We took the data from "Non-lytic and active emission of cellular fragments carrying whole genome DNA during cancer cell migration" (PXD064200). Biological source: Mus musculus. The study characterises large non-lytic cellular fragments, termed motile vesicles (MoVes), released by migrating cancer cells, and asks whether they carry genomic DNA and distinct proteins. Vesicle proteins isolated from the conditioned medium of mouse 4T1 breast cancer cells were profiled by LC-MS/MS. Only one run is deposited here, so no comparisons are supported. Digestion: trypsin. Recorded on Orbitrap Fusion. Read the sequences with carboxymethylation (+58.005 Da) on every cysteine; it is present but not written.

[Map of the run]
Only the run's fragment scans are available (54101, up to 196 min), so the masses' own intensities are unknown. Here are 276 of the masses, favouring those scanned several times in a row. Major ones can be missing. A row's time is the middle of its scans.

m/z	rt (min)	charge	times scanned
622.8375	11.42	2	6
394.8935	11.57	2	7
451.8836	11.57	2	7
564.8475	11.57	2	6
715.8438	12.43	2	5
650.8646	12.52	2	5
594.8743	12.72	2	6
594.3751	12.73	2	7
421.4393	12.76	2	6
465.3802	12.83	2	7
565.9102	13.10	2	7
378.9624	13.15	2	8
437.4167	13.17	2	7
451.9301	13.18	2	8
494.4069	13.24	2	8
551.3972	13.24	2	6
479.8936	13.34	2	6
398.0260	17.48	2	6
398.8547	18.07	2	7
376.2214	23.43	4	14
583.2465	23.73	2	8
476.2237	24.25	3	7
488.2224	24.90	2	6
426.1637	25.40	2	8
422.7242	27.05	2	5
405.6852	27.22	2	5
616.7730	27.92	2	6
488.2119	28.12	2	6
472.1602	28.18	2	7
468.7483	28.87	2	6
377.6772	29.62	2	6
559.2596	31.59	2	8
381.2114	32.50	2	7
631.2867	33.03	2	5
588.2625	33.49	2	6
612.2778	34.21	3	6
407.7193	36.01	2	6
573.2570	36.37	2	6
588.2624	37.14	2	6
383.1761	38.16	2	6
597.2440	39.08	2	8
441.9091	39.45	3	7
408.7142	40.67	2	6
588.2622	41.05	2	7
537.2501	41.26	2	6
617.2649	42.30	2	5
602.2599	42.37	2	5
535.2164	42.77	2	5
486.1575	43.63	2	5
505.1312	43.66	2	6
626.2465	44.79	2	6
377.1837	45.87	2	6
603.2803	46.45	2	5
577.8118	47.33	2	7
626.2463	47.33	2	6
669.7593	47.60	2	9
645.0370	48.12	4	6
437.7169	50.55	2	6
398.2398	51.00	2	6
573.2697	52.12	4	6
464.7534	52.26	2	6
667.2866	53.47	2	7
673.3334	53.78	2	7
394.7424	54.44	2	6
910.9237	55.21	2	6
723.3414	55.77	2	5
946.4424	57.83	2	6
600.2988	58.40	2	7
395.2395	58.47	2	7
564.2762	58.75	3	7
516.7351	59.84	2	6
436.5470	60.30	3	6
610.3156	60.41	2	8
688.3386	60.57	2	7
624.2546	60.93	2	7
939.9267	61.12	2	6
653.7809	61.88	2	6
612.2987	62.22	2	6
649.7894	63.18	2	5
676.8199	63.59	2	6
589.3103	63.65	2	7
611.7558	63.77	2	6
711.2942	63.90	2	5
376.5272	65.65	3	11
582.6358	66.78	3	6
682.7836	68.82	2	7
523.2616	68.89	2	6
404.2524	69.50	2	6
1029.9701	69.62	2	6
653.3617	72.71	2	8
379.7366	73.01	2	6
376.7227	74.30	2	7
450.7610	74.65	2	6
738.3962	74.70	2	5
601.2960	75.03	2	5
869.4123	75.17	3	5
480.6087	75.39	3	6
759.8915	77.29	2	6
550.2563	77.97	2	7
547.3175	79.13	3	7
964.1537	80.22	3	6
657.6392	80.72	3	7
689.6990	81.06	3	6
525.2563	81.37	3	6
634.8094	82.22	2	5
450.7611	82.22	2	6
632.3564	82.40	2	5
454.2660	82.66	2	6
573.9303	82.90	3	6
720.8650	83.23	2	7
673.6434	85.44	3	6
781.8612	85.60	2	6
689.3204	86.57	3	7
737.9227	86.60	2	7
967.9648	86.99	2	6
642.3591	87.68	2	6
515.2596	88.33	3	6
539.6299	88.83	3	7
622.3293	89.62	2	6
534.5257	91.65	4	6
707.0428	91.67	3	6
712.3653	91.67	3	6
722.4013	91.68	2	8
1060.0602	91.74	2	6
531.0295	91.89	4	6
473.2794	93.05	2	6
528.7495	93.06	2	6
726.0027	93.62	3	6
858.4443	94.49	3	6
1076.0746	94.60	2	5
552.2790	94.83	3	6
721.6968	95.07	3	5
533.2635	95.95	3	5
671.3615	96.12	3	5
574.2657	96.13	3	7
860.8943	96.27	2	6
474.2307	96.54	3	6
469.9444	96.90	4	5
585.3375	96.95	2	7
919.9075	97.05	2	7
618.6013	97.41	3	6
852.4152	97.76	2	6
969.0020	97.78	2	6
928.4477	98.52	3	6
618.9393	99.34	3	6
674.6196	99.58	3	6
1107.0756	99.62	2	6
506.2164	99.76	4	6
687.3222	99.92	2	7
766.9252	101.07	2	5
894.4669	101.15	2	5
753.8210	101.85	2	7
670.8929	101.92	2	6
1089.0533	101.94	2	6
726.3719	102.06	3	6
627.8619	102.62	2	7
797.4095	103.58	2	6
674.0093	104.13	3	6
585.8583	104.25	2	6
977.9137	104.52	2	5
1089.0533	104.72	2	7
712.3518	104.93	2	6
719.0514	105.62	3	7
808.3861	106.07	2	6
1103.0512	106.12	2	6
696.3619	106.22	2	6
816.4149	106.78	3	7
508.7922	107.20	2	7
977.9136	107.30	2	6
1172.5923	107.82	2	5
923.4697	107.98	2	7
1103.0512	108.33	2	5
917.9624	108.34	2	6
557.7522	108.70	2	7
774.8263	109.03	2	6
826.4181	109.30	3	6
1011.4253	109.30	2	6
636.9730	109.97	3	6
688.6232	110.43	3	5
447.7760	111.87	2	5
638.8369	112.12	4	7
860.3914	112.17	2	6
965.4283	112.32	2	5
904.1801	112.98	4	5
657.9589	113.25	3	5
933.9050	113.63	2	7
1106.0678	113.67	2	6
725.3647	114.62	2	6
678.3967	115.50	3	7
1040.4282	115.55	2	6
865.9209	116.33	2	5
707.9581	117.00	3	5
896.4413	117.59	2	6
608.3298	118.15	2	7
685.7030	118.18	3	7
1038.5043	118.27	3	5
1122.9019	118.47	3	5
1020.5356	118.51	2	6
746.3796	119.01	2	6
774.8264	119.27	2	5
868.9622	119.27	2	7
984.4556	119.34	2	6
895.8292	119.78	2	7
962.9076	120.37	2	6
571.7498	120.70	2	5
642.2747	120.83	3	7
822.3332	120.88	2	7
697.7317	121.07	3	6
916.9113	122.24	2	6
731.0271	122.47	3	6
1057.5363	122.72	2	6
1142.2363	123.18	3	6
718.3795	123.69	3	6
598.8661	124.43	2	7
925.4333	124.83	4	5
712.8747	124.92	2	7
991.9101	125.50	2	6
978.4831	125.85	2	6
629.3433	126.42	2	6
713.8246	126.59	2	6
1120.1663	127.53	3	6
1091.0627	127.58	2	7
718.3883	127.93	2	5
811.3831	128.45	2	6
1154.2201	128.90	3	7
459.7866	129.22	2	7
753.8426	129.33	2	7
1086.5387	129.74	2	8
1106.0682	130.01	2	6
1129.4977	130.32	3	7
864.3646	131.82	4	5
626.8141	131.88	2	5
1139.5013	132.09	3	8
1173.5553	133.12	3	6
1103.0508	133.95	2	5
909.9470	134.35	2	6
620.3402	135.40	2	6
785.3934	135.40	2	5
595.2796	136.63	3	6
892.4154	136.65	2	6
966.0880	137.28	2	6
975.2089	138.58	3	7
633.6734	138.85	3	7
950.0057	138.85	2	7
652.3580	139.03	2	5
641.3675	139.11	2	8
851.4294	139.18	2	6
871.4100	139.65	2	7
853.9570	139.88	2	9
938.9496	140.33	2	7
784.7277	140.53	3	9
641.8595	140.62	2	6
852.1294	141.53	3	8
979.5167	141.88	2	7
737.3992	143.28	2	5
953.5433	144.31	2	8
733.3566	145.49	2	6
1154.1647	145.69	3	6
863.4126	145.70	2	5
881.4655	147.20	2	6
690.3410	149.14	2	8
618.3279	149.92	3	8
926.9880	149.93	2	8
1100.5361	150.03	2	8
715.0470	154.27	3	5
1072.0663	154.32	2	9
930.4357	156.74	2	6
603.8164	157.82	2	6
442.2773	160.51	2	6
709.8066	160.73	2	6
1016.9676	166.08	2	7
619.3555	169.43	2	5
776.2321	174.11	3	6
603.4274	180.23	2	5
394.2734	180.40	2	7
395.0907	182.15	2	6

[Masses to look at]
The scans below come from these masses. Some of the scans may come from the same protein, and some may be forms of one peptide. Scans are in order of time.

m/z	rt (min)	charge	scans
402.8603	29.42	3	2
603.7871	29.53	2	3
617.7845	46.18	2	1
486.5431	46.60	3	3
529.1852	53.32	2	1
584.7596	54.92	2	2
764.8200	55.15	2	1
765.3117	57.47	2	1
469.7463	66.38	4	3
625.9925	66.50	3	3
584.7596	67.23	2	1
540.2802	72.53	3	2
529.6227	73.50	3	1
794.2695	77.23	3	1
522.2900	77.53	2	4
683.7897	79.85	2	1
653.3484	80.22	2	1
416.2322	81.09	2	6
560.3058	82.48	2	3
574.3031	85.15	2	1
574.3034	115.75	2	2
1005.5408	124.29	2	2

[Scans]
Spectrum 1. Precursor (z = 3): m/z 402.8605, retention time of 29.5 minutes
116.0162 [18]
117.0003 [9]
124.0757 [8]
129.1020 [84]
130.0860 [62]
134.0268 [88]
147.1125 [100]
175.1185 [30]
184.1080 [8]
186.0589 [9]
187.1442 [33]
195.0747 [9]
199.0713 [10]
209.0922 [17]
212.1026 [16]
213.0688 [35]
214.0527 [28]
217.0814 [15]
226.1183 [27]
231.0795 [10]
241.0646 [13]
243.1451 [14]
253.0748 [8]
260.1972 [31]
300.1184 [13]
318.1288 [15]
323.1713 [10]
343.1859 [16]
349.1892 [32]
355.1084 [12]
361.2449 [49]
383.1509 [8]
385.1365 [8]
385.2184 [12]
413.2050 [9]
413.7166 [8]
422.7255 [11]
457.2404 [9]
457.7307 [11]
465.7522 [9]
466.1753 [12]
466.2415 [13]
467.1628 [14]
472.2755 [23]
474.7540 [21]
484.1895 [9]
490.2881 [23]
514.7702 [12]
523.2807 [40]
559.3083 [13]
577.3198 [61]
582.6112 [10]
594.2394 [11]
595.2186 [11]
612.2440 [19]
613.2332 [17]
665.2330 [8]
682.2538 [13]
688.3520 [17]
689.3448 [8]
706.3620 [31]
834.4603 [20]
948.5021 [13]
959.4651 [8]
First choice: CPNKESETIK
Chance of being right: 99%
From: Integrin beta-1 (Itgb1, P09055)
What each peak is: 147.1125 -> y1 | 134.0268 -> a1 | 129.1020 -> y1-H2O | 130.0860 -> y1-NH3 | 577.3198 -> y5 | 361.2449 -> y3 | 523.2807 -> y9++ | 349.1892 -> y9+++ | 706.3620 -> y6 | 260.1972 -> y2 | 490.2881 -> y4 | 472.2755 -> y4-H2O | 474.7540 -> y8++ | 834.4603 -> y7 | 612.2440 -> b5-H2O | 613.2332 -> b5-NH3 | 688.3520 -> y6-H2O | 212.1026 -> internal-PN | 217.0814 -> internal-ES | 318.1288 -> internal-SET | 243.1451 -> internal-NK | 241.0646 -> b2-H2O | 300.1184 -> internal-SET-H2O | 466.2415 -> y8-NH3++ | 559.3083 -> y5-H2O | 948.5021 -> y8 | 514.7702 -> y9-NH3++ | 355.1084 -> b3-H2O | 199.0713 -> internal-ES-H2O | 231.0795 -> a2 | 465.7522 -> y8-H2O++ | 484.1895 -> b4-NH3 | 184.1080 -> internal-PN-CO

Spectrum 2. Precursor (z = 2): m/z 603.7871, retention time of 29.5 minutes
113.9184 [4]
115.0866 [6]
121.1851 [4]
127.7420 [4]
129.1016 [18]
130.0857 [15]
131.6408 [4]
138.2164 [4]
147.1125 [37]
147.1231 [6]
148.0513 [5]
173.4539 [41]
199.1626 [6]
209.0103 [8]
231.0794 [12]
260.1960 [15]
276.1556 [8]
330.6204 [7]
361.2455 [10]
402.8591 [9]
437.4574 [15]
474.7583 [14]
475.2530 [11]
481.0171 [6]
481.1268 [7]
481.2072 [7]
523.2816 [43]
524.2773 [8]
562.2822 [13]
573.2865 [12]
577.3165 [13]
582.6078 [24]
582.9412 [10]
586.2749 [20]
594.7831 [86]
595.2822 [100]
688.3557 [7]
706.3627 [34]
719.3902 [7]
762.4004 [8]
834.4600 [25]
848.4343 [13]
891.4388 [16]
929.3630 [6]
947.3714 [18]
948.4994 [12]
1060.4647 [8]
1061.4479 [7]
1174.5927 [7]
The same neutral mass as scan 1, in a different charge state and at about the same time. Shared peaks include that scan's y2, y3, y5, y6, y7, y8, y8++ and y9++.
First choice: CPNKESETIK
Chance of being right: 99%
From: Integrin beta-1 (Itgb1, P09055)
What each peak is: 595.2822 -> precursor-NH3++ | 594.7831 -> precursor-H2O++ | 523.2816 -> y9++ | 147.1125 -> y1 | 706.3627 -> y6 | 834.4600 -> y7 | 947.3714 -> b8 | 129.1016 -> y1-H2O | 130.0857 -> y1-NH3 | 260.1960 -> y2 | 474.7583 -> y8++ | 577.3165 -> y5 | 948.4994 -> y8 | 231.0794 -> a2 | 361.2455 -> y3 | 1060.4647 -> b9 | 688.3557 -> y6-H2O | 929.3630 -> b8-H2O

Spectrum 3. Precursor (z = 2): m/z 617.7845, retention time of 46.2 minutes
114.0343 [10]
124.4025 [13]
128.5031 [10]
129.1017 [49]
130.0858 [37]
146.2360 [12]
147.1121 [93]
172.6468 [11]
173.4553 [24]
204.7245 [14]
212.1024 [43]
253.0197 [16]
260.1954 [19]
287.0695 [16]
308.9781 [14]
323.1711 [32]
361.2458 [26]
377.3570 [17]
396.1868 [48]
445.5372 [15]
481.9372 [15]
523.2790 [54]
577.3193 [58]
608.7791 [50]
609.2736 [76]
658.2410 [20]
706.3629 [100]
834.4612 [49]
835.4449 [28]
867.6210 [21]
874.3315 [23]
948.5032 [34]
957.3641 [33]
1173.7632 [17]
Compared with scan 1, this peptide measures about 27.99 Da heavier. Recurring here: that scan's y1, y2, y3, y5, y6, y7, y8 and y9++.
First choice: (fo)-CPNKESETIK
Chance of being right: 90%
From: Integrin beta-1 (Itgb1, P09055)
What each peak is: 706.3629 -> y6 | 147.1121 -> y1 | 609.2736 -> precursor-NH3++ | 577.3193 -> y5 | 523.2790 -> y9++ | 608.7791 -> precursor-H2O++ | 129.1017 -> y1-H2O | 834.4612 -> y7 | 212.1024 -> internal-PN | 130.0858 -> y1-NH3 | 948.5032 -> y8 | 957.3641 -> b8-H2O | 361.2458 -> y3 | 874.3315 -> b7 | 658.2410 -> b5 | 260.1954 -> y2 | 287.0695 -> b2

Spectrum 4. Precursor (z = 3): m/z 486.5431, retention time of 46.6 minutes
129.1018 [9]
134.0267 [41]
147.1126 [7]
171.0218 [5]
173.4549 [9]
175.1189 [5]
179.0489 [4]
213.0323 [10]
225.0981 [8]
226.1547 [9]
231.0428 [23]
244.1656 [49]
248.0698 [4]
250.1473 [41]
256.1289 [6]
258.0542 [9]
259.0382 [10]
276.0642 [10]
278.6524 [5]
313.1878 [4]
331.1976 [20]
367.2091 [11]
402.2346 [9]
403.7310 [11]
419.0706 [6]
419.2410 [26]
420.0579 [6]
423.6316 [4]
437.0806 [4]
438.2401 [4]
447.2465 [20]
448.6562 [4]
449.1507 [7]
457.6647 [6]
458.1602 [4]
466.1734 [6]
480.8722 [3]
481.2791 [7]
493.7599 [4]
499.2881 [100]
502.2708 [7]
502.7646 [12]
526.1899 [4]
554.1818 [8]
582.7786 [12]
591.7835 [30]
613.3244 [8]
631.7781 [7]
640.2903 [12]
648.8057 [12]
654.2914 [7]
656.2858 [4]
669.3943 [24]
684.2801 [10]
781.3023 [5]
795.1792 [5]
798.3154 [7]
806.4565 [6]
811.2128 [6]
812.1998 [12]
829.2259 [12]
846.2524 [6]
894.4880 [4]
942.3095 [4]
First choice: CNCQSHGIPASPK
Chance of being right: 99%
From: Integrin beta-1 (Itgb1, P09055)
What each peak is: 499.2881 -> y5 | 244.1656 -> y2 | 134.0267 -> a1 | 250.1473 -> y5++ | 591.7835 -> y11++ | 669.3943 -> y7 | 447.2465 -> y9++ | 331.1976 -> y3 | 582.7786 -> y11-H2O++ | 502.7646 -> y10-NH3++ | 640.2903 -> y12-NH3++ | 829.2259 -> b7-NH3 | 648.8057 -> y12++ | 403.7310 -> y8++ | 259.0382 -> b2-NH3 | 276.0642 -> b2 | 226.1547 -> y2-H2O | 129.1018 -> y1-H2O | 402.2346 -> y4 | 258.0542 -> b2-H2O | 225.0981 -> internal-SH | 147.1126 -> y1 | 481.2791 -> y5-H2O | 502.2708 -> y10-H2O++ | 806.4565 -> y8 | 846.2524 -> b7 | 419.0706 -> b3-H2O | 420.0579 -> b3-NH3 | 256.1289 -> internal-PAS | 423.6316 -> b7++ | 313.1878 -> y3-H2O | 248.0698 -> a2 | 437.0806 -> b3 | 942.3095 -> b8-NH3 | 438.2401 -> y9-H2O++ | 480.8722 -> precursor-NH3+++

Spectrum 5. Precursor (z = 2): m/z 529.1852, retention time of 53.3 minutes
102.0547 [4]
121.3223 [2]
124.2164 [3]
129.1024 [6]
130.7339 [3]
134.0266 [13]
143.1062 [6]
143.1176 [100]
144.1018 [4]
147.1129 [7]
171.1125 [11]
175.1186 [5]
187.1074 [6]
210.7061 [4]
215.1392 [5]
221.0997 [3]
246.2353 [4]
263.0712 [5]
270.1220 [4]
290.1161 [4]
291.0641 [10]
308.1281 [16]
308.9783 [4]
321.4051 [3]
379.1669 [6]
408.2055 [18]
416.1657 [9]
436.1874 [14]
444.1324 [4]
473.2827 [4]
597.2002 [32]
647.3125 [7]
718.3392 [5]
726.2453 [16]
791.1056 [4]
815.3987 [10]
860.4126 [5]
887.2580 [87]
First choice: GICECGACK
Chance of being right: 99%
From: Integrin beta-1 (Itgb1, P09055)
What each peak is: 143.1176 -> a2 | 887.2580 -> y7 | 597.2002 -> y5 | 308.1281 -> y2 | 726.2453 -> y6 | 436.1874 -> y4 | 171.1125 -> b2 | 291.0641 -> internal-CE | 147.1129 -> y1 | 379.1669 -> y3 | 129.1024 -> y1-H2O | 263.0712 -> internal-CE-CO | 444.1324 -> y7++ | 290.1161 -> y2-H2O | 102.0547 -> imm(E)

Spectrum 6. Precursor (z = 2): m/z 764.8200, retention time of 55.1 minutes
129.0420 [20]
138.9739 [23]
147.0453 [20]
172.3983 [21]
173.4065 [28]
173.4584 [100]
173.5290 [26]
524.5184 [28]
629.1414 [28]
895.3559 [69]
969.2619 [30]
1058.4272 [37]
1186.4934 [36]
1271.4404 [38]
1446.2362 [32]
First choice: ENVQYSSVNGDCR
Chance of being right: 90%
From: Cd155 (Pvr, Q91WP1)
What each peak is: 895.3559 -> y8 | 1058.4272 -> y9 | 1186.4934 -> y10

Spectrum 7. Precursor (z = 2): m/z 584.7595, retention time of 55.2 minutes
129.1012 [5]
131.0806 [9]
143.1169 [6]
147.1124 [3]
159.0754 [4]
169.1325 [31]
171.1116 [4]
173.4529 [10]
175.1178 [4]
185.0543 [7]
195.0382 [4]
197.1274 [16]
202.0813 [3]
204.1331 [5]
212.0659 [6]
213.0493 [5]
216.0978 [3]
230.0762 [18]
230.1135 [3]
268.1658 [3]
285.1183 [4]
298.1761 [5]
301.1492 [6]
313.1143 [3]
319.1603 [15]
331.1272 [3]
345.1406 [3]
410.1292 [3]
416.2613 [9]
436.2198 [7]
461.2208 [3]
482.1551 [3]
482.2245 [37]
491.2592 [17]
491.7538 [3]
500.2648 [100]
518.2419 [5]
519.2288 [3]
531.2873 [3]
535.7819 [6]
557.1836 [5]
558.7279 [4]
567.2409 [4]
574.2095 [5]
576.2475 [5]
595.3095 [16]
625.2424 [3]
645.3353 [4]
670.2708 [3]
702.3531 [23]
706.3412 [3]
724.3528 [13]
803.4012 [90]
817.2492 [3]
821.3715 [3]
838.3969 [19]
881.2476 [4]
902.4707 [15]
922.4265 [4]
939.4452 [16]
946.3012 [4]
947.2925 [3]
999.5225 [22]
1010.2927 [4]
First choice: DNTNEIYS(fo)GK
Chance of being right: 90%
From: Integrin beta-1 (Itgb1, P09055)
What each peak is: 482.2245 -> y4 | 838.3969 -> y7 | 230.0762 -> b2 | 595.3095 -> y5 | 939.4452 -> y8 | 319.1603 -> y3 | 724.3528 -> y6 | 212.0659 -> b2-H2O | 301.1492 -> y3-H2O | 204.1331 -> y2 | 576.2475 -> precursor-NH3++ | 557.1836 -> b5-NH3 | 574.2095 -> b5 | 518.2419 -> y9-H2O++ | 129.1012 -> y1-H2O | 213.0493 -> b2-NH3 | 922.4265 -> y8-NH3 | 706.3412 -> y6-H2O | 670.2708 -> b6-NH3 | 461.2208 -> y8-H2O++ | 821.3715 -> y7-NH3 | 345.1406 -> internal-TNE | 313.1143 -> b3-H2O | 202.0813 -> a2 | 331.1272 -> b3 | 147.1124 -> y1

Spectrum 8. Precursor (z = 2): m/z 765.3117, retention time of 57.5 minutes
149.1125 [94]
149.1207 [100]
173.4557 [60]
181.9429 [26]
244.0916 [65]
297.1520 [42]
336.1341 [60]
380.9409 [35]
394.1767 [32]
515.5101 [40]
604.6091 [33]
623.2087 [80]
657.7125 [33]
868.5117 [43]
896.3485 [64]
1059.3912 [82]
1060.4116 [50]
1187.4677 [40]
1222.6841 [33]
Compared with scan 6, the neutral mass is about 0.98 Da heavier. Moved by the same mass: scan 6's y8 to 896.3485, y9 to 1059.3912, y10 to 1187.4677.
First choice: ENVQYSSVN(deam)GDCR
Chance of being right: 90%
From: Cd155 (Pvr, Q91WP1)
What each peak is: 1059.3912 -> y9 | 623.2087 -> y5 | 244.0916 -> b2 | 896.3485 -> y8 | 336.1341 -> y2 | 1187.4677 -> y10

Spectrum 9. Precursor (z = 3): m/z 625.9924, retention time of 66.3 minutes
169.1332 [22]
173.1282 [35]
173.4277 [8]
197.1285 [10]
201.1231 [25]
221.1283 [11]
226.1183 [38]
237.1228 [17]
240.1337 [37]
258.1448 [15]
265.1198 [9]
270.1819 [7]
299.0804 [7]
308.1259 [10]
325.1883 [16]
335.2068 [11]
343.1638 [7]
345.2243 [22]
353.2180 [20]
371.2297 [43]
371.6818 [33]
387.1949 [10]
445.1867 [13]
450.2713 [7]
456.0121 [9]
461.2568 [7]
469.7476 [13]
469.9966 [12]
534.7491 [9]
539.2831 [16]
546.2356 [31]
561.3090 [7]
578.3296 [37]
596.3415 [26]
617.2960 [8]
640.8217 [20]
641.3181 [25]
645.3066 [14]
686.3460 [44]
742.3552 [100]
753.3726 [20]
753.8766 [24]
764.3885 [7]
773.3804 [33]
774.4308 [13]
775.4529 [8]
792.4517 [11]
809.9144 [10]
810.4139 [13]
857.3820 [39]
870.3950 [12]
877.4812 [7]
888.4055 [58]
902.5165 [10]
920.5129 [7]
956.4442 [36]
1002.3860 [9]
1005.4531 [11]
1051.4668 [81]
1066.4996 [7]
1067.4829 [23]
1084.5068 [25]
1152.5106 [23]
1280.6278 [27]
First choice: EKLPQPVQVDPVTHCK
Chance of being right: 99%
From: Integrin beta-1 (Itgb1, P09055)
What each peak is: 742.3552 -> y6 | 371.2297 -> b3 | 857.3820 -> y7 | 226.1183 -> internal-PQ | 578.3296 -> b5-H2O | 240.1337 -> b2-H2O | 956.4442 -> y8 | 173.1282 -> internal-VT-CO | 371.6818 -> y6++ | 546.2356 -> y4 | 1280.6278 -> y11 | 596.3415 -> b5 | 1084.5068 -> y9 | 201.1231 -> internal-VT | 641.3181 -> y11++ M+1 | 753.8766 -> y13++ M+1 | 1067.4829 -> y9-NH3 | 169.1332 -> internal-PV-CO | 753.3726 -> y13++ | 640.8217 -> y11++ | 353.2180 -> b3-H2O | 325.1883 -> internal-QPV | 539.2831 -> internal-PVQVD | 258.1448 -> b2 | 645.3066 -> y5 | 445.1867 -> y3 | 810.4139 -> y14++ M+1 | 792.4517 -> b7 | 197.1285 -> internal-PV | 809.9144 -> y14++ | 902.5165 -> b8-H2O | 308.1259 -> y2 | 920.5129 -> b8 | 450.2713 -> b4-H2O | 343.1638 -> internal-QVD | 1066.4996 -> y9-H2O | 299.0804 -> internal-HC

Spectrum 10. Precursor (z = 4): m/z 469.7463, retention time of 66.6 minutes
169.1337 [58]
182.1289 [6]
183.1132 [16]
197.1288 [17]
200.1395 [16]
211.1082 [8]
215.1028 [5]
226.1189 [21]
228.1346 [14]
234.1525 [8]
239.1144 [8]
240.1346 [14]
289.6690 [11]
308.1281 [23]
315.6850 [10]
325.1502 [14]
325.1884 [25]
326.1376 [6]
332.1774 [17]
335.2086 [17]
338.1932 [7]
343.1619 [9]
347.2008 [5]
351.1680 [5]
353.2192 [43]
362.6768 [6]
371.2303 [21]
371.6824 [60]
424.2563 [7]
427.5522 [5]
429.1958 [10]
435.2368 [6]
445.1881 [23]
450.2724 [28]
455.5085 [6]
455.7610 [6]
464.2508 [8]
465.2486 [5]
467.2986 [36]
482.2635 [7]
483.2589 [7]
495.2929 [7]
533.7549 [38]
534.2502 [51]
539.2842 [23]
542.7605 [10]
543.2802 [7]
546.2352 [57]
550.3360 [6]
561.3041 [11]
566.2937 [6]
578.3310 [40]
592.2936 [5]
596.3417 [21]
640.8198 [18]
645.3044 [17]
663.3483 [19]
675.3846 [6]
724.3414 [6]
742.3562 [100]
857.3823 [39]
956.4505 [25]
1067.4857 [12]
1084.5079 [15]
Same neutral mass as scan 9, in a different charge state and at about the same time. Recurring here: scan 9's y4, y5, y6, y6++, y7, y8, y9 and y11++.
First choice: EKLPQPVQVDPVTHCK
Chance of being right: 99%
From: Integrin beta-1 (Itgb1, P09055)
What each peak is: 742.3562 -> y6 | 371.6824 -> y6++ | 169.1337 -> internal-PV-CO | 546.2352 -> y4 | 534.2502 -> y9-NH3++ | 353.2192 -> b3-H2O | 578.3310 -> b5-H2O | 857.3823 -> y7 | 533.7549 -> y9-H2O++ | 467.2986 -> internal-KLPQ | 450.2724 -> b4-H2O | 956.4505 -> y8 | 325.1884 -> internal-QPV | 445.1881 -> y3 | 539.2842 -> internal-PVQVD | 308.1281 -> y2 | 371.2303 -> b3 | 596.3417 -> b5 | 226.1189 -> internal-PQ | 640.8198 -> y11++ | 645.3044 -> y5 | 197.1288 -> internal-PV | 200.1395 -> internal-VQ-CO | 1084.5079 -> y9 | 240.1346 -> b2-H2O | 228.1346 -> internal-VQ | 1067.4857 -> y9-NH3 | 289.6690 -> b5-H2O++ | 429.1958 -> y7++ | 542.7605 -> y9++ | 343.1619 -> internal-QVD | 239.1144 -> internal-TH | 338.1932 -> b6-H2O++ | 424.2563 -> internal-PVQV | 724.3414 -> y6-H2O | 675.3846 -> b6-H2O | 435.2368 -> internal-PVTH | 362.6768 -> y6-H2O++ | 592.2936 -> y10++ | 347.2008 -> b6++ | 465.2486 -> precursor-H2O++++ | 215.1028 -> internal-VD | 427.5522 -> y11+++

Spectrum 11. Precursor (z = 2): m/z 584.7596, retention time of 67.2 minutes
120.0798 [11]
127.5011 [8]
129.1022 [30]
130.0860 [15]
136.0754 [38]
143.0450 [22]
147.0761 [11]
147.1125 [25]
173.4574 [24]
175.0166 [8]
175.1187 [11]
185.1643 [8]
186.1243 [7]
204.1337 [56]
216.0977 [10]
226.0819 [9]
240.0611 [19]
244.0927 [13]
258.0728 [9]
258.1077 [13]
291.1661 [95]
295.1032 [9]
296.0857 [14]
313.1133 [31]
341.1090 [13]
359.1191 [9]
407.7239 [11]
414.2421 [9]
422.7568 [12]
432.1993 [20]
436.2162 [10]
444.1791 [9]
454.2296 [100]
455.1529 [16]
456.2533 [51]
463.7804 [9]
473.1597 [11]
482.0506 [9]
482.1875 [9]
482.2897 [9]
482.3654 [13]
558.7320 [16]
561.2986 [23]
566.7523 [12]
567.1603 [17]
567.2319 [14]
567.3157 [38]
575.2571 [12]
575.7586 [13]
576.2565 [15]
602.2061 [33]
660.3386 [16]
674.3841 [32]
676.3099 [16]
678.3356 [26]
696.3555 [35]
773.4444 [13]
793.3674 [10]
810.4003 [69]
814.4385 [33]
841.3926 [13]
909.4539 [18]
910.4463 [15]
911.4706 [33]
First choice: (fo)-DNTNEIYSGK
Chance of being right: 90%
From: Integrin beta-1 (Itgb1, P09055)
What each peak is: 454.2296 -> y4 | 291.1661 -> y3 | 810.4003 -> y7 | 204.1337 -> y2 | 567.3157 -> y5 | 136.0754 -> imm(Y) | 696.3555 -> y6 | 602.2061 -> b5 | 129.1022 -> y1-H2O | 678.3356 -> y6-H2O | 147.1125 -> y1 | 240.0611 -> b2-H2O | 455.1529 -> b4-H2O | 576.2565 -> precursor-H2O++ M+1 | 130.0860 -> y1-NH3 | 341.1090 -> b3-H2O | 575.7586 -> precursor-H2O++ | 244.0927 -> internal-NE | 473.1597 -> b4 | 216.0977 -> internal-NT | 793.3674 -> y7-NH3 | 436.2162 -> y4-H2O | 359.1191 -> b3 | 226.0819 -> internal-NE-H2O | 258.0728 -> b2 | 186.1243 -> y2-H2O

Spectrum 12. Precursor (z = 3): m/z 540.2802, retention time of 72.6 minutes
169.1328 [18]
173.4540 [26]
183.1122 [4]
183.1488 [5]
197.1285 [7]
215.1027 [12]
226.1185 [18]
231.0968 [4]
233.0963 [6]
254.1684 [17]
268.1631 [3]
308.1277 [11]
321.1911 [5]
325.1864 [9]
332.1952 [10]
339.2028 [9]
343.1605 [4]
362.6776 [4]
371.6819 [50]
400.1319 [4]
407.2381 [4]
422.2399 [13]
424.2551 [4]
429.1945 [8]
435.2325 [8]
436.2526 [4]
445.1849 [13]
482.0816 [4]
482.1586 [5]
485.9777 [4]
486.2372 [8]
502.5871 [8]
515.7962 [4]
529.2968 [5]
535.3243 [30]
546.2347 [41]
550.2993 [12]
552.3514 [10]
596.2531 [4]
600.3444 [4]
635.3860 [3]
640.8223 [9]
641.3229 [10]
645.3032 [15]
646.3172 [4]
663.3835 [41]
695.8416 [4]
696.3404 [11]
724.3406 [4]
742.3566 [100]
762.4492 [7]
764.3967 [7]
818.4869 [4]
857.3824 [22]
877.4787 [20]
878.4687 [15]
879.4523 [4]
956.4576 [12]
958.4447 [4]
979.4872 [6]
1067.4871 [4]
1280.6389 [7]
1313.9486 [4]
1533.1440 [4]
Compared with scan 9, this peptide measures about 257.14 Da lighter. Shared peaks include scan 9's y4, y5, y6, y6++, y7, y8, y11 and y11++. Moved by the same mass: scan 9's b5 to 339.2028 (b3 here), b7 to 535.3243 (b5 here), b8 to 663.3835 (b6 here).
First choice: LPQPVQVDPVTHCK
Chance of being right: 95%
From: Integrin beta-1 (Itgb1, P09055)
What each peak is: 742.3566 -> y6 | 371.6819 -> y6++ | 546.2347 -> y4 | 663.3835 -> b6 | 535.3243 -> b5 | 857.3824 -> y7 | 877.4787 -> b8 | 169.1328 -> internal-PV-CO | 226.1185 -> internal-PQ | 645.3032 -> y5 | 445.1849 -> y3 | 422.2399 -> internal-PQPV | 956.4576 -> y8 | 215.1027 -> internal-VD | 550.2993 -> internal-PQPVQ | 696.3404 -> y12-NH3++ | 308.1277 -> y2 | 641.3229 -> y11++ M+1 | 325.1864 -> internal-QPV | 640.8223 -> y11++ | 339.2028 -> b3 | 502.5871 -> y13+++ | 435.2325 -> internal-PVTH | 429.1945 -> y7++ | 762.4492 -> b7 | 197.1285 -> internal-PV | 1280.6389 -> y11 | 183.1488 -> a2 | 321.1911 -> b3-H2O | 362.6776 -> y6-H2O++ | 1067.4871 -> y9-NH3 | 343.1605 -> internal-QVD | 596.2531 -> internal-PVTHC | 724.3406 -> y6-H2O | 695.8416 -> y12-H2O++ | 400.1319 -> internal-THC | 436.2526 -> b4 | 424.2551 -> internal-PVQV | 635.3860 -> a6

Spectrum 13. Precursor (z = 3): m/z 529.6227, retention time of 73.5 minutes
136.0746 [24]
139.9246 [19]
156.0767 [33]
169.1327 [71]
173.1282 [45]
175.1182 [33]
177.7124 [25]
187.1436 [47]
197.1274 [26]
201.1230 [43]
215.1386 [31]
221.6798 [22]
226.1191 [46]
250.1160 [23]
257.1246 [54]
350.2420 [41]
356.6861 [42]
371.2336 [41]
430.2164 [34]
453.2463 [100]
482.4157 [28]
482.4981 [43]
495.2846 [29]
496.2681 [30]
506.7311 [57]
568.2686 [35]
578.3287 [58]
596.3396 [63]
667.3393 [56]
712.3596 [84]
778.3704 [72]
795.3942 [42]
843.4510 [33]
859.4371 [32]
Compared with scan 9, this peptide measures about 289.11 Da lighter. Shared peaks include that scan's b3 and b5. Moved by the same mass: scan 9's y3 to 156.0767 (y1 here), y4 to 257.1246 (y2 here), y6 to 453.2463 (y4 here), y7 to 568.2686 (y5 here), y8 to 667.3393 (y6 here).
First choice: EKLPQPVQVDPVTH
Chance of being right: 99%
From: Integrin beta-1 (Itgb1, P09055)
What each peak is: 453.2463 -> y4 | 778.3704 -> y7-NH3 | 596.3396 -> b5 | 578.3287 -> b5-H2O | 667.3393 -> y6 | 257.1246 -> y2 | 795.3942 -> y7 | 371.2336 -> b3 | 568.2686 -> y5 | 156.0767 -> y1 | 496.2681 -> y9++

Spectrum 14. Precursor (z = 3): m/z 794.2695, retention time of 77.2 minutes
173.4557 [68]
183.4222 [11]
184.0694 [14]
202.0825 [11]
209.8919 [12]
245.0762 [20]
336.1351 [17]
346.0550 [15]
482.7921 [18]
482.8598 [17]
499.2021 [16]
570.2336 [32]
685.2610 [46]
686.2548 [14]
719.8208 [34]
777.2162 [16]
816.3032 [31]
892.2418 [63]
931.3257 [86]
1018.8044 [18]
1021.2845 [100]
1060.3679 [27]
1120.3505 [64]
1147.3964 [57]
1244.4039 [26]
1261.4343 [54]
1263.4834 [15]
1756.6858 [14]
First choice: HCECSTDEVNSEDMDAYCR
Chance of being right: 99%
From: Integrin beta-1 (Itgb1, P09055)
What each peak is: 1021.2845 -> b8 | 931.3257 -> y7 | 1120.3505 -> b9 | 892.2418 -> b7 | 1147.3964 -> y9 | 1261.4343 -> y10 | 685.2610 -> y5 | 570.2336 -> y4 | 816.3032 -> y6 | 1060.3679 -> y8 | 1244.4039 -> y10-NH3 | 245.0762 -> internal-DE | 336.1351 -> y2 | 777.2162 -> b6 | 499.2021 -> y3 | 184.0694 -> internal-NS-H2O | 202.0825 -> internal-NS

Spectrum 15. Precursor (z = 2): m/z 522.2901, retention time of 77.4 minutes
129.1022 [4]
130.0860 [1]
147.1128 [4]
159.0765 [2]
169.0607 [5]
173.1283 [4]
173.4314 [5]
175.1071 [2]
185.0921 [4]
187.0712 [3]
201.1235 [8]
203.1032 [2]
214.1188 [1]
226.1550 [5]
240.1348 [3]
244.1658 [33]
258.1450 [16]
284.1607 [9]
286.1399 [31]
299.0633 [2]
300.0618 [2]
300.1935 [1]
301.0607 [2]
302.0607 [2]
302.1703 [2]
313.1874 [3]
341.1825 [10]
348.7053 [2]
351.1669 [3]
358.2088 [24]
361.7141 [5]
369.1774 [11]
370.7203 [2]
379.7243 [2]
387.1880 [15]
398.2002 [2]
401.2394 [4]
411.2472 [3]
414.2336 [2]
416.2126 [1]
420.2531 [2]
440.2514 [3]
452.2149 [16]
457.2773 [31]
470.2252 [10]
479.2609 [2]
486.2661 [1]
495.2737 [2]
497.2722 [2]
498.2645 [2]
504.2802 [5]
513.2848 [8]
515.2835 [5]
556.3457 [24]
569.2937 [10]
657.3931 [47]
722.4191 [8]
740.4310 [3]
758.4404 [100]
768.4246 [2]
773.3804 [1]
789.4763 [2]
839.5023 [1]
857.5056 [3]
First choice: (fo)-SAVTTVVNPK
Chance of being right: 85%
Could also be: S(fo)AVTTVVNPK, probability 5%
From: Integrin beta-1 (Itgb1, P09055)
What each peak is for the first candidate: 758.4404 -> y7 | 657.3931 -> y6 | 244.1658 -> y2 | 286.1399 -> b3 | 457.2773 -> y4 | 358.2088 -> y3 | 556.3457 -> y5 | 258.1450 -> a3 | 387.1880 -> b4 | 369.1774 -> b4-H2O | 470.2252 -> b5-H2O | 569.2937 -> b6-H2O | 341.1825 -> y3-NH3 | 284.1607 -> internal-VTT-H2O | 201.1235 -> internal-VT | 513.2848 -> precursor-H2O++ | 169.0607 -> b2-H2O | 226.1550 -> y2-H2O | 129.1022 -> y1-H2O | 173.1283 -> internal-VT-CO | 185.0921 -> internal-TT-H2O | 401.2394 -> internal-VTTV | 147.1128 -> y1 | 440.2514 -> y4-NH3 | 313.1874 -> internal-VVN | 857.5056 -> y8 | 740.4310 -> y7-H2O | 187.0712 -> b2 | 203.1032 -> internal-TT | 302.1703 -> internal-VTT | 414.2336 -> internal-TVVN | 420.2531 -> y8-H2O++ | 175.1071 -> internal-TT-CO | 159.0765 -> a2 | 370.7203 -> y7-H2O++ | 379.7243 -> y7++ | 839.5023 -> y8-H2O | 214.1188 -> internal-VN | 300.1935 -> internal-TVV | 130.0860 -> y1-NH3

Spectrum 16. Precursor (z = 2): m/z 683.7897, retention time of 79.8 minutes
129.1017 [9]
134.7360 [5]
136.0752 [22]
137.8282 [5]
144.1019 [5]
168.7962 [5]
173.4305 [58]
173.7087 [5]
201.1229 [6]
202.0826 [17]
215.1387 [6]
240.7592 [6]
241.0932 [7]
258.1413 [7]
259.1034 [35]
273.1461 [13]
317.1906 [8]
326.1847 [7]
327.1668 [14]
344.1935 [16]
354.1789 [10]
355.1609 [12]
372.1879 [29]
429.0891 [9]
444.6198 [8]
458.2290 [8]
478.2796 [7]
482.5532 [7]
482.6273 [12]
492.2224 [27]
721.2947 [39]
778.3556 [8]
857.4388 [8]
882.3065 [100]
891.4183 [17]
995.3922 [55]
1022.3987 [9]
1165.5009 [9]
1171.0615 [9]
First choice: SNGLICGGN(deam)GVCR
Chance of being right: 95%
From: Integrin beta-1 (Itgb1, P09055)
What each peak is: 882.3065 -> y8 | 995.3922 -> y9 | 721.2947 -> y7 | 259.1034 -> b3 | 372.1879 -> b4 | 492.2224 -> y4 | 202.0826 -> b2 | 344.1935 -> a4 | 355.1609 -> b4-NH3 | 354.1789 -> b4-H2O | 1165.5009 -> y11 | 241.0932 -> b3-H2O

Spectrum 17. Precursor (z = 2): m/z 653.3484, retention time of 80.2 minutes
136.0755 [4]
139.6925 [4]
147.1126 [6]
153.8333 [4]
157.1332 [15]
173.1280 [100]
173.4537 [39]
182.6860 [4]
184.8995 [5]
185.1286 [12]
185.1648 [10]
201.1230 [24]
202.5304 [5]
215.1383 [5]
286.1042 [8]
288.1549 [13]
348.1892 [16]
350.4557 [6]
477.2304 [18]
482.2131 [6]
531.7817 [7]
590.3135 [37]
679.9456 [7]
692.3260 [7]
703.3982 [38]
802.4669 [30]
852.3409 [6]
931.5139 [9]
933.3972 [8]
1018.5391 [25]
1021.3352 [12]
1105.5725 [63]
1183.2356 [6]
First choice: SLSSEVILENSK
Chance of being right: 99%
From: Integrin beta-1 (Itgb1, P09055)
What each peak is: 173.1280 -> a2 | 1105.5725 -> y10 | 703.3982 -> y6 | 590.3135 -> y5 | 802.4669 -> y7 | 1018.5391 -> y9 | 201.1230 -> b2 | 477.2304 -> y4 | 348.1892 -> y3 | 288.1549 -> b3 | 931.5139 -> y8 | 147.1126 -> y1

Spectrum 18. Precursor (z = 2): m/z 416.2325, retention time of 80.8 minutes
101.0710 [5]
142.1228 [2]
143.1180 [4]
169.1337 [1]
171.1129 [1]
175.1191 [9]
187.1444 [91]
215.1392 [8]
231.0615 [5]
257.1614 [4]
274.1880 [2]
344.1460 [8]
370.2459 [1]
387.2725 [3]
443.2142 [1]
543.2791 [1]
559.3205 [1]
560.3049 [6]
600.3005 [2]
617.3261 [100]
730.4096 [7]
First choice: DDTLLVR
Chance of being right: 65%
Could also be: (fo)-DSLTLVR, probability 5%; TLEEAIR, probability 5%
What each peak is for the first candidate: 175.1191 -> y1 | 231.0615 -> b2 | 257.1614 -> y2-NH3 | 387.2725 -> y3 | 274.1880 -> y2 | 370.2459 -> y3-NH3

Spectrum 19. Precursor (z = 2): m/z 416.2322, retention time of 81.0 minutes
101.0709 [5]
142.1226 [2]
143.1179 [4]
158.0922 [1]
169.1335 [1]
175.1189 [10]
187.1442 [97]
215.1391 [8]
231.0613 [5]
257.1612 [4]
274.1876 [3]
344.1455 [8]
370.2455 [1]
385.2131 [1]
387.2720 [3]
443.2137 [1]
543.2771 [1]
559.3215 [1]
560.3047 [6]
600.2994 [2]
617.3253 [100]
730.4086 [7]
First choice: DDTLLVR
Chance of being right: 65%
Could also be: (fo)-DSLTLVR, probability 5%; TLEEAIR, probability 5%
What each peak is for the first candidate: 175.1189 -> y1 | 231.0613 -> b2 | 257.1612 -> y2-NH3 | 387.2720 -> y3 | 274.1876 -> y2 | 370.2455 -> y3-NH3 | 158.0922 -> y1-NH3

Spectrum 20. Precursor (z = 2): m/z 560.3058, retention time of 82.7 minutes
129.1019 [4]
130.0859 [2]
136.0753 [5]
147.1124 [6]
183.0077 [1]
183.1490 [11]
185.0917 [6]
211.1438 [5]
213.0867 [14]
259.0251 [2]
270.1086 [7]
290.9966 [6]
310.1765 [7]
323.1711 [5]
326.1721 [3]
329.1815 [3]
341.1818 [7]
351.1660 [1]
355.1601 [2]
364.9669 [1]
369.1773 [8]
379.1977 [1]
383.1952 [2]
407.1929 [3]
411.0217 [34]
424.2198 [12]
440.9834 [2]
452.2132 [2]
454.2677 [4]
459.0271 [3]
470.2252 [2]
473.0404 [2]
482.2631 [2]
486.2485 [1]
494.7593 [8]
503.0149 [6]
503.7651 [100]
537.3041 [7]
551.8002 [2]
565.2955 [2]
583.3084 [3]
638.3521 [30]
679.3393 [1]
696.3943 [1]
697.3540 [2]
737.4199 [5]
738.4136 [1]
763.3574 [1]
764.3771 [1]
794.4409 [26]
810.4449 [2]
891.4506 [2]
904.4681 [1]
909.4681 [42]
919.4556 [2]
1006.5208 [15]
First choice: LPDGVTINYK
Chance of being right: 99%
From: Integrin beta-1 (Itgb1, P09055)
What each peak is: 503.7651 -> y9++ | 909.4681 -> y8 | 638.3521 -> y5 | 794.4409 -> y7 | 1006.5208 -> y9 | 213.0867 -> internal-PD | 424.2198 -> y3 | 183.1490 -> a2 | 494.7593 -> y9-H2O++ | 369.1773 -> internal-PDGV | 270.1086 -> internal-PDG | 310.1765 -> y2 | 537.3041 -> y4 | 147.1124 -> y1 | 185.0917 -> internal-PD-CO | 211.1438 -> b2 | 136.0753 -> imm(Y) | 737.4199 -> y6 | 129.1019 -> y1-H2O | 454.2677 -> a5 | 583.3084 -> b6 | 407.1929 -> y3-NH3 | 326.1721 -> b3 | 329.1815 -> internal-TIN | 482.2631 -> b5 | 565.2955 -> b6-H2O | 383.1952 -> b4 | 470.2252 -> internal-PDGVT | 130.0859 -> y1-NH3 | 891.4506 -> y8-H2O | 696.3943 -> b7

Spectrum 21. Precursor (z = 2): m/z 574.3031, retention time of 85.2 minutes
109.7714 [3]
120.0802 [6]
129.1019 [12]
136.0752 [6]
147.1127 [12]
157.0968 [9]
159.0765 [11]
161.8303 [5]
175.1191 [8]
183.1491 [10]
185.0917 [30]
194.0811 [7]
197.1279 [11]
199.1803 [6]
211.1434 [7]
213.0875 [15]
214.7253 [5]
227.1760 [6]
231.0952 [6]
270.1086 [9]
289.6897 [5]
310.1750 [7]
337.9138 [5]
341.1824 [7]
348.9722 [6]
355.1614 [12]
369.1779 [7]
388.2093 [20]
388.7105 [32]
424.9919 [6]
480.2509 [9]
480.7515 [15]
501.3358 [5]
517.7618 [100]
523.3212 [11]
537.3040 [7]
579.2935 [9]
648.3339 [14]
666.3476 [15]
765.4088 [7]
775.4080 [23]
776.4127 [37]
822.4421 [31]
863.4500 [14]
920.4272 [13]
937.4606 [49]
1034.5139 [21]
Against scan 20, this peptide measures about 27.99 Da heavier. Recurring here: that scan's b2, y1, y2 and y4. Shifted by that mass: that scan's y5 to 666.3476, y6 to 765.4088, y7 to 822.4421, y8 to 937.4606, y9 to 1034.5139.
First choice: LPDGVT(fo)INYK
Chance of being right: 90%
From: Integrin beta-1 (Itgb1, P09055)
What each peak is: 517.7618 -> y9++ | 937.4606 -> y8 | 822.4421 -> y7 | 185.0917 -> internal-PD-CO | 1034.5139 -> y9 | 666.3476 -> y5 | 213.0875 -> internal-PD | 648.3339 -> y5-H2O | 920.4272 -> y8-NH3 | 147.1127 -> y1 | 129.1019 -> y1-H2O | 183.1491 -> a2 | 270.1086 -> internal-PDG | 157.0968 -> internal-GV | 369.1779 -> internal-PDGV | 211.1434 -> b2 | 310.1750 -> y2 | 537.3040 -> y4 | 765.4088 -> y6 | 136.0752 -> imm(Y)

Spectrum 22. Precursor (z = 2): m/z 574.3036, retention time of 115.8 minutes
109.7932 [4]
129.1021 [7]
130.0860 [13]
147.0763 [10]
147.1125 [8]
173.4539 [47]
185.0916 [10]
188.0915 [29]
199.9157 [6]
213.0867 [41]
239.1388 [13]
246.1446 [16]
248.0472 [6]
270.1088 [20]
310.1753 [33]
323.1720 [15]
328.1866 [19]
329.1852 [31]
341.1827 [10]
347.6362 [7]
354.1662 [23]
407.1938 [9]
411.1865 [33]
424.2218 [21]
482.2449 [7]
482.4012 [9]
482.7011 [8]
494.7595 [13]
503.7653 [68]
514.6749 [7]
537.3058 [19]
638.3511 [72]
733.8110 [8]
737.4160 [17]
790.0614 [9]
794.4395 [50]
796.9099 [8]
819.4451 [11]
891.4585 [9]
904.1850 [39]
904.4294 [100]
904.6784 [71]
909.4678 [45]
Same precursor as scan 21, but 31 min later. A modification may sit on another residue here, which would move the fragments between the two sites. The peaks in common include scan 21's y1, y2 and y4.
First choice: (fo)-LPDGVTINYK
Chance of being right: 85%
From: Integrin beta-1 (Itgb1, P09055)
What each peak is: 638.3511 -> y5 | 503.7653 -> y9++ | 794.4395 -> y7 | 909.4678 -> y8 | 213.0867 -> internal-PD | 411.1865 -> b4 | 310.1753 -> y2 | 354.1662 -> b3 | 424.2218 -> y3 | 270.1088 -> internal-PDG | 537.3058 -> y4 | 737.4160 -> y6 | 239.1388 -> b2 | 494.7595 -> y9-H2O++ | 130.0860 -> y1-NH3 | 185.0916 -> internal-PD-CO | 407.1938 -> y3-NH3 | 891.4585 -> y8-H2O | 147.1125 -> y1 | 129.1021 -> y1-H2O

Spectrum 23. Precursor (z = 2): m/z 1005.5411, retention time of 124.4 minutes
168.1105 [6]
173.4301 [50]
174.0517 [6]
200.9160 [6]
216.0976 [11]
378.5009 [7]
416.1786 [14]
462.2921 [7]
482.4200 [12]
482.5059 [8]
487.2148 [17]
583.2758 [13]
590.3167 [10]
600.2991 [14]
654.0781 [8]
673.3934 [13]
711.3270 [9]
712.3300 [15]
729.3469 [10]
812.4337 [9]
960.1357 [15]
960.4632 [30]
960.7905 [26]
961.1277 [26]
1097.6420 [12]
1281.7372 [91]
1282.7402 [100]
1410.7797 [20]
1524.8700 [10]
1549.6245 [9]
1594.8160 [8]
First choice: NTAEALEPSPTLILQDVAK
Chance of being right: 90%
From: Cd155 (Pvr, Q91WP1)
What each peak is: 1282.7402 -> y12 M+1 | 1281.7372 -> y12 | 1410.7797 -> y13 | 487.2148 -> b5 | 600.2991 -> b6 | 416.1786 -> b4 | 673.3934 -> y6 | 583.2758 -> b6-NH3 | 1097.6420 -> y10 | 216.0976 -> b2 | 729.3469 -> b7 | 711.3270 -> b7-H2O

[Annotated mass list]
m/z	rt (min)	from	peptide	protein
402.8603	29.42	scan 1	CPNKESETIK	Itgb1
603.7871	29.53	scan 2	CPNKESETIK	Itgb1
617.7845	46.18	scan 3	(fo)-CPNKESETIK	Itgb1
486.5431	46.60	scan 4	CNCQSHGIPASPK	Itgb1
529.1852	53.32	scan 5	GICECGACK	Itgb1
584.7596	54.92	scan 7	DNTNEIYS(fo)GK	Itgb1
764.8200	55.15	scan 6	ENVQYSSVNGDCR	Pvr
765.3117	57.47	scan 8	ENVQYSSVN(deam)GDCR	Pvr
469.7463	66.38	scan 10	EKLPQPVQVDPVTHCK	Itgb1
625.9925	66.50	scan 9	EKLPQPVQVDPVTHCK	Itgb1
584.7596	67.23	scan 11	(fo)-DNTNEIYSGK	Itgb1
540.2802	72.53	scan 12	LPQPVQVDPVTHCK	Itgb1
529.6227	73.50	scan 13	EKLPQPVQVDPVTH	Itgb1
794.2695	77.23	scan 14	HCECSTDEVNSEDMDAYCR	Itgb1
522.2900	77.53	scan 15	(fo)-SAVTTVVNPK (site uncertain)	Itgb1
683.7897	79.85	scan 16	SNGLICGGN(deam)GVCR	Itgb1
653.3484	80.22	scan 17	SLSSEVILENSK	Itgb1
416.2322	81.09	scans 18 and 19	DDTLLVR (uncertain)	-
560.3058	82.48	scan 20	LPDGVTINYK	Itgb1
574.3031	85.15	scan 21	LPDGVT(fo)INYK	Itgb1
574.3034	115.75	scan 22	(fo)-LPDGVTINYK	Itgb1
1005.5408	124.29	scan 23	NTAEALEPSPTLILQDVAK	Pvr

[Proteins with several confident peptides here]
- Scans 1, 2, 3, 4, 5, 7, 9, 10, 11, 12, 13, 14, 15, 16, 17, 20, 21 and 22: 12 peptides of Integrin beta-1 (Itgb1, P09055). These scans cover residues 377-398, 435-444, 464-476, 499-517, 542-551, 563-575, 611-619, 677-692 and 785-794 of its 798 residues.
- Scans 6, 8 and 23: 2 peptides of Cd155 (Pvr, Q91WP1). These scans cover residues 147-165 and 387-399 of its 408 residues.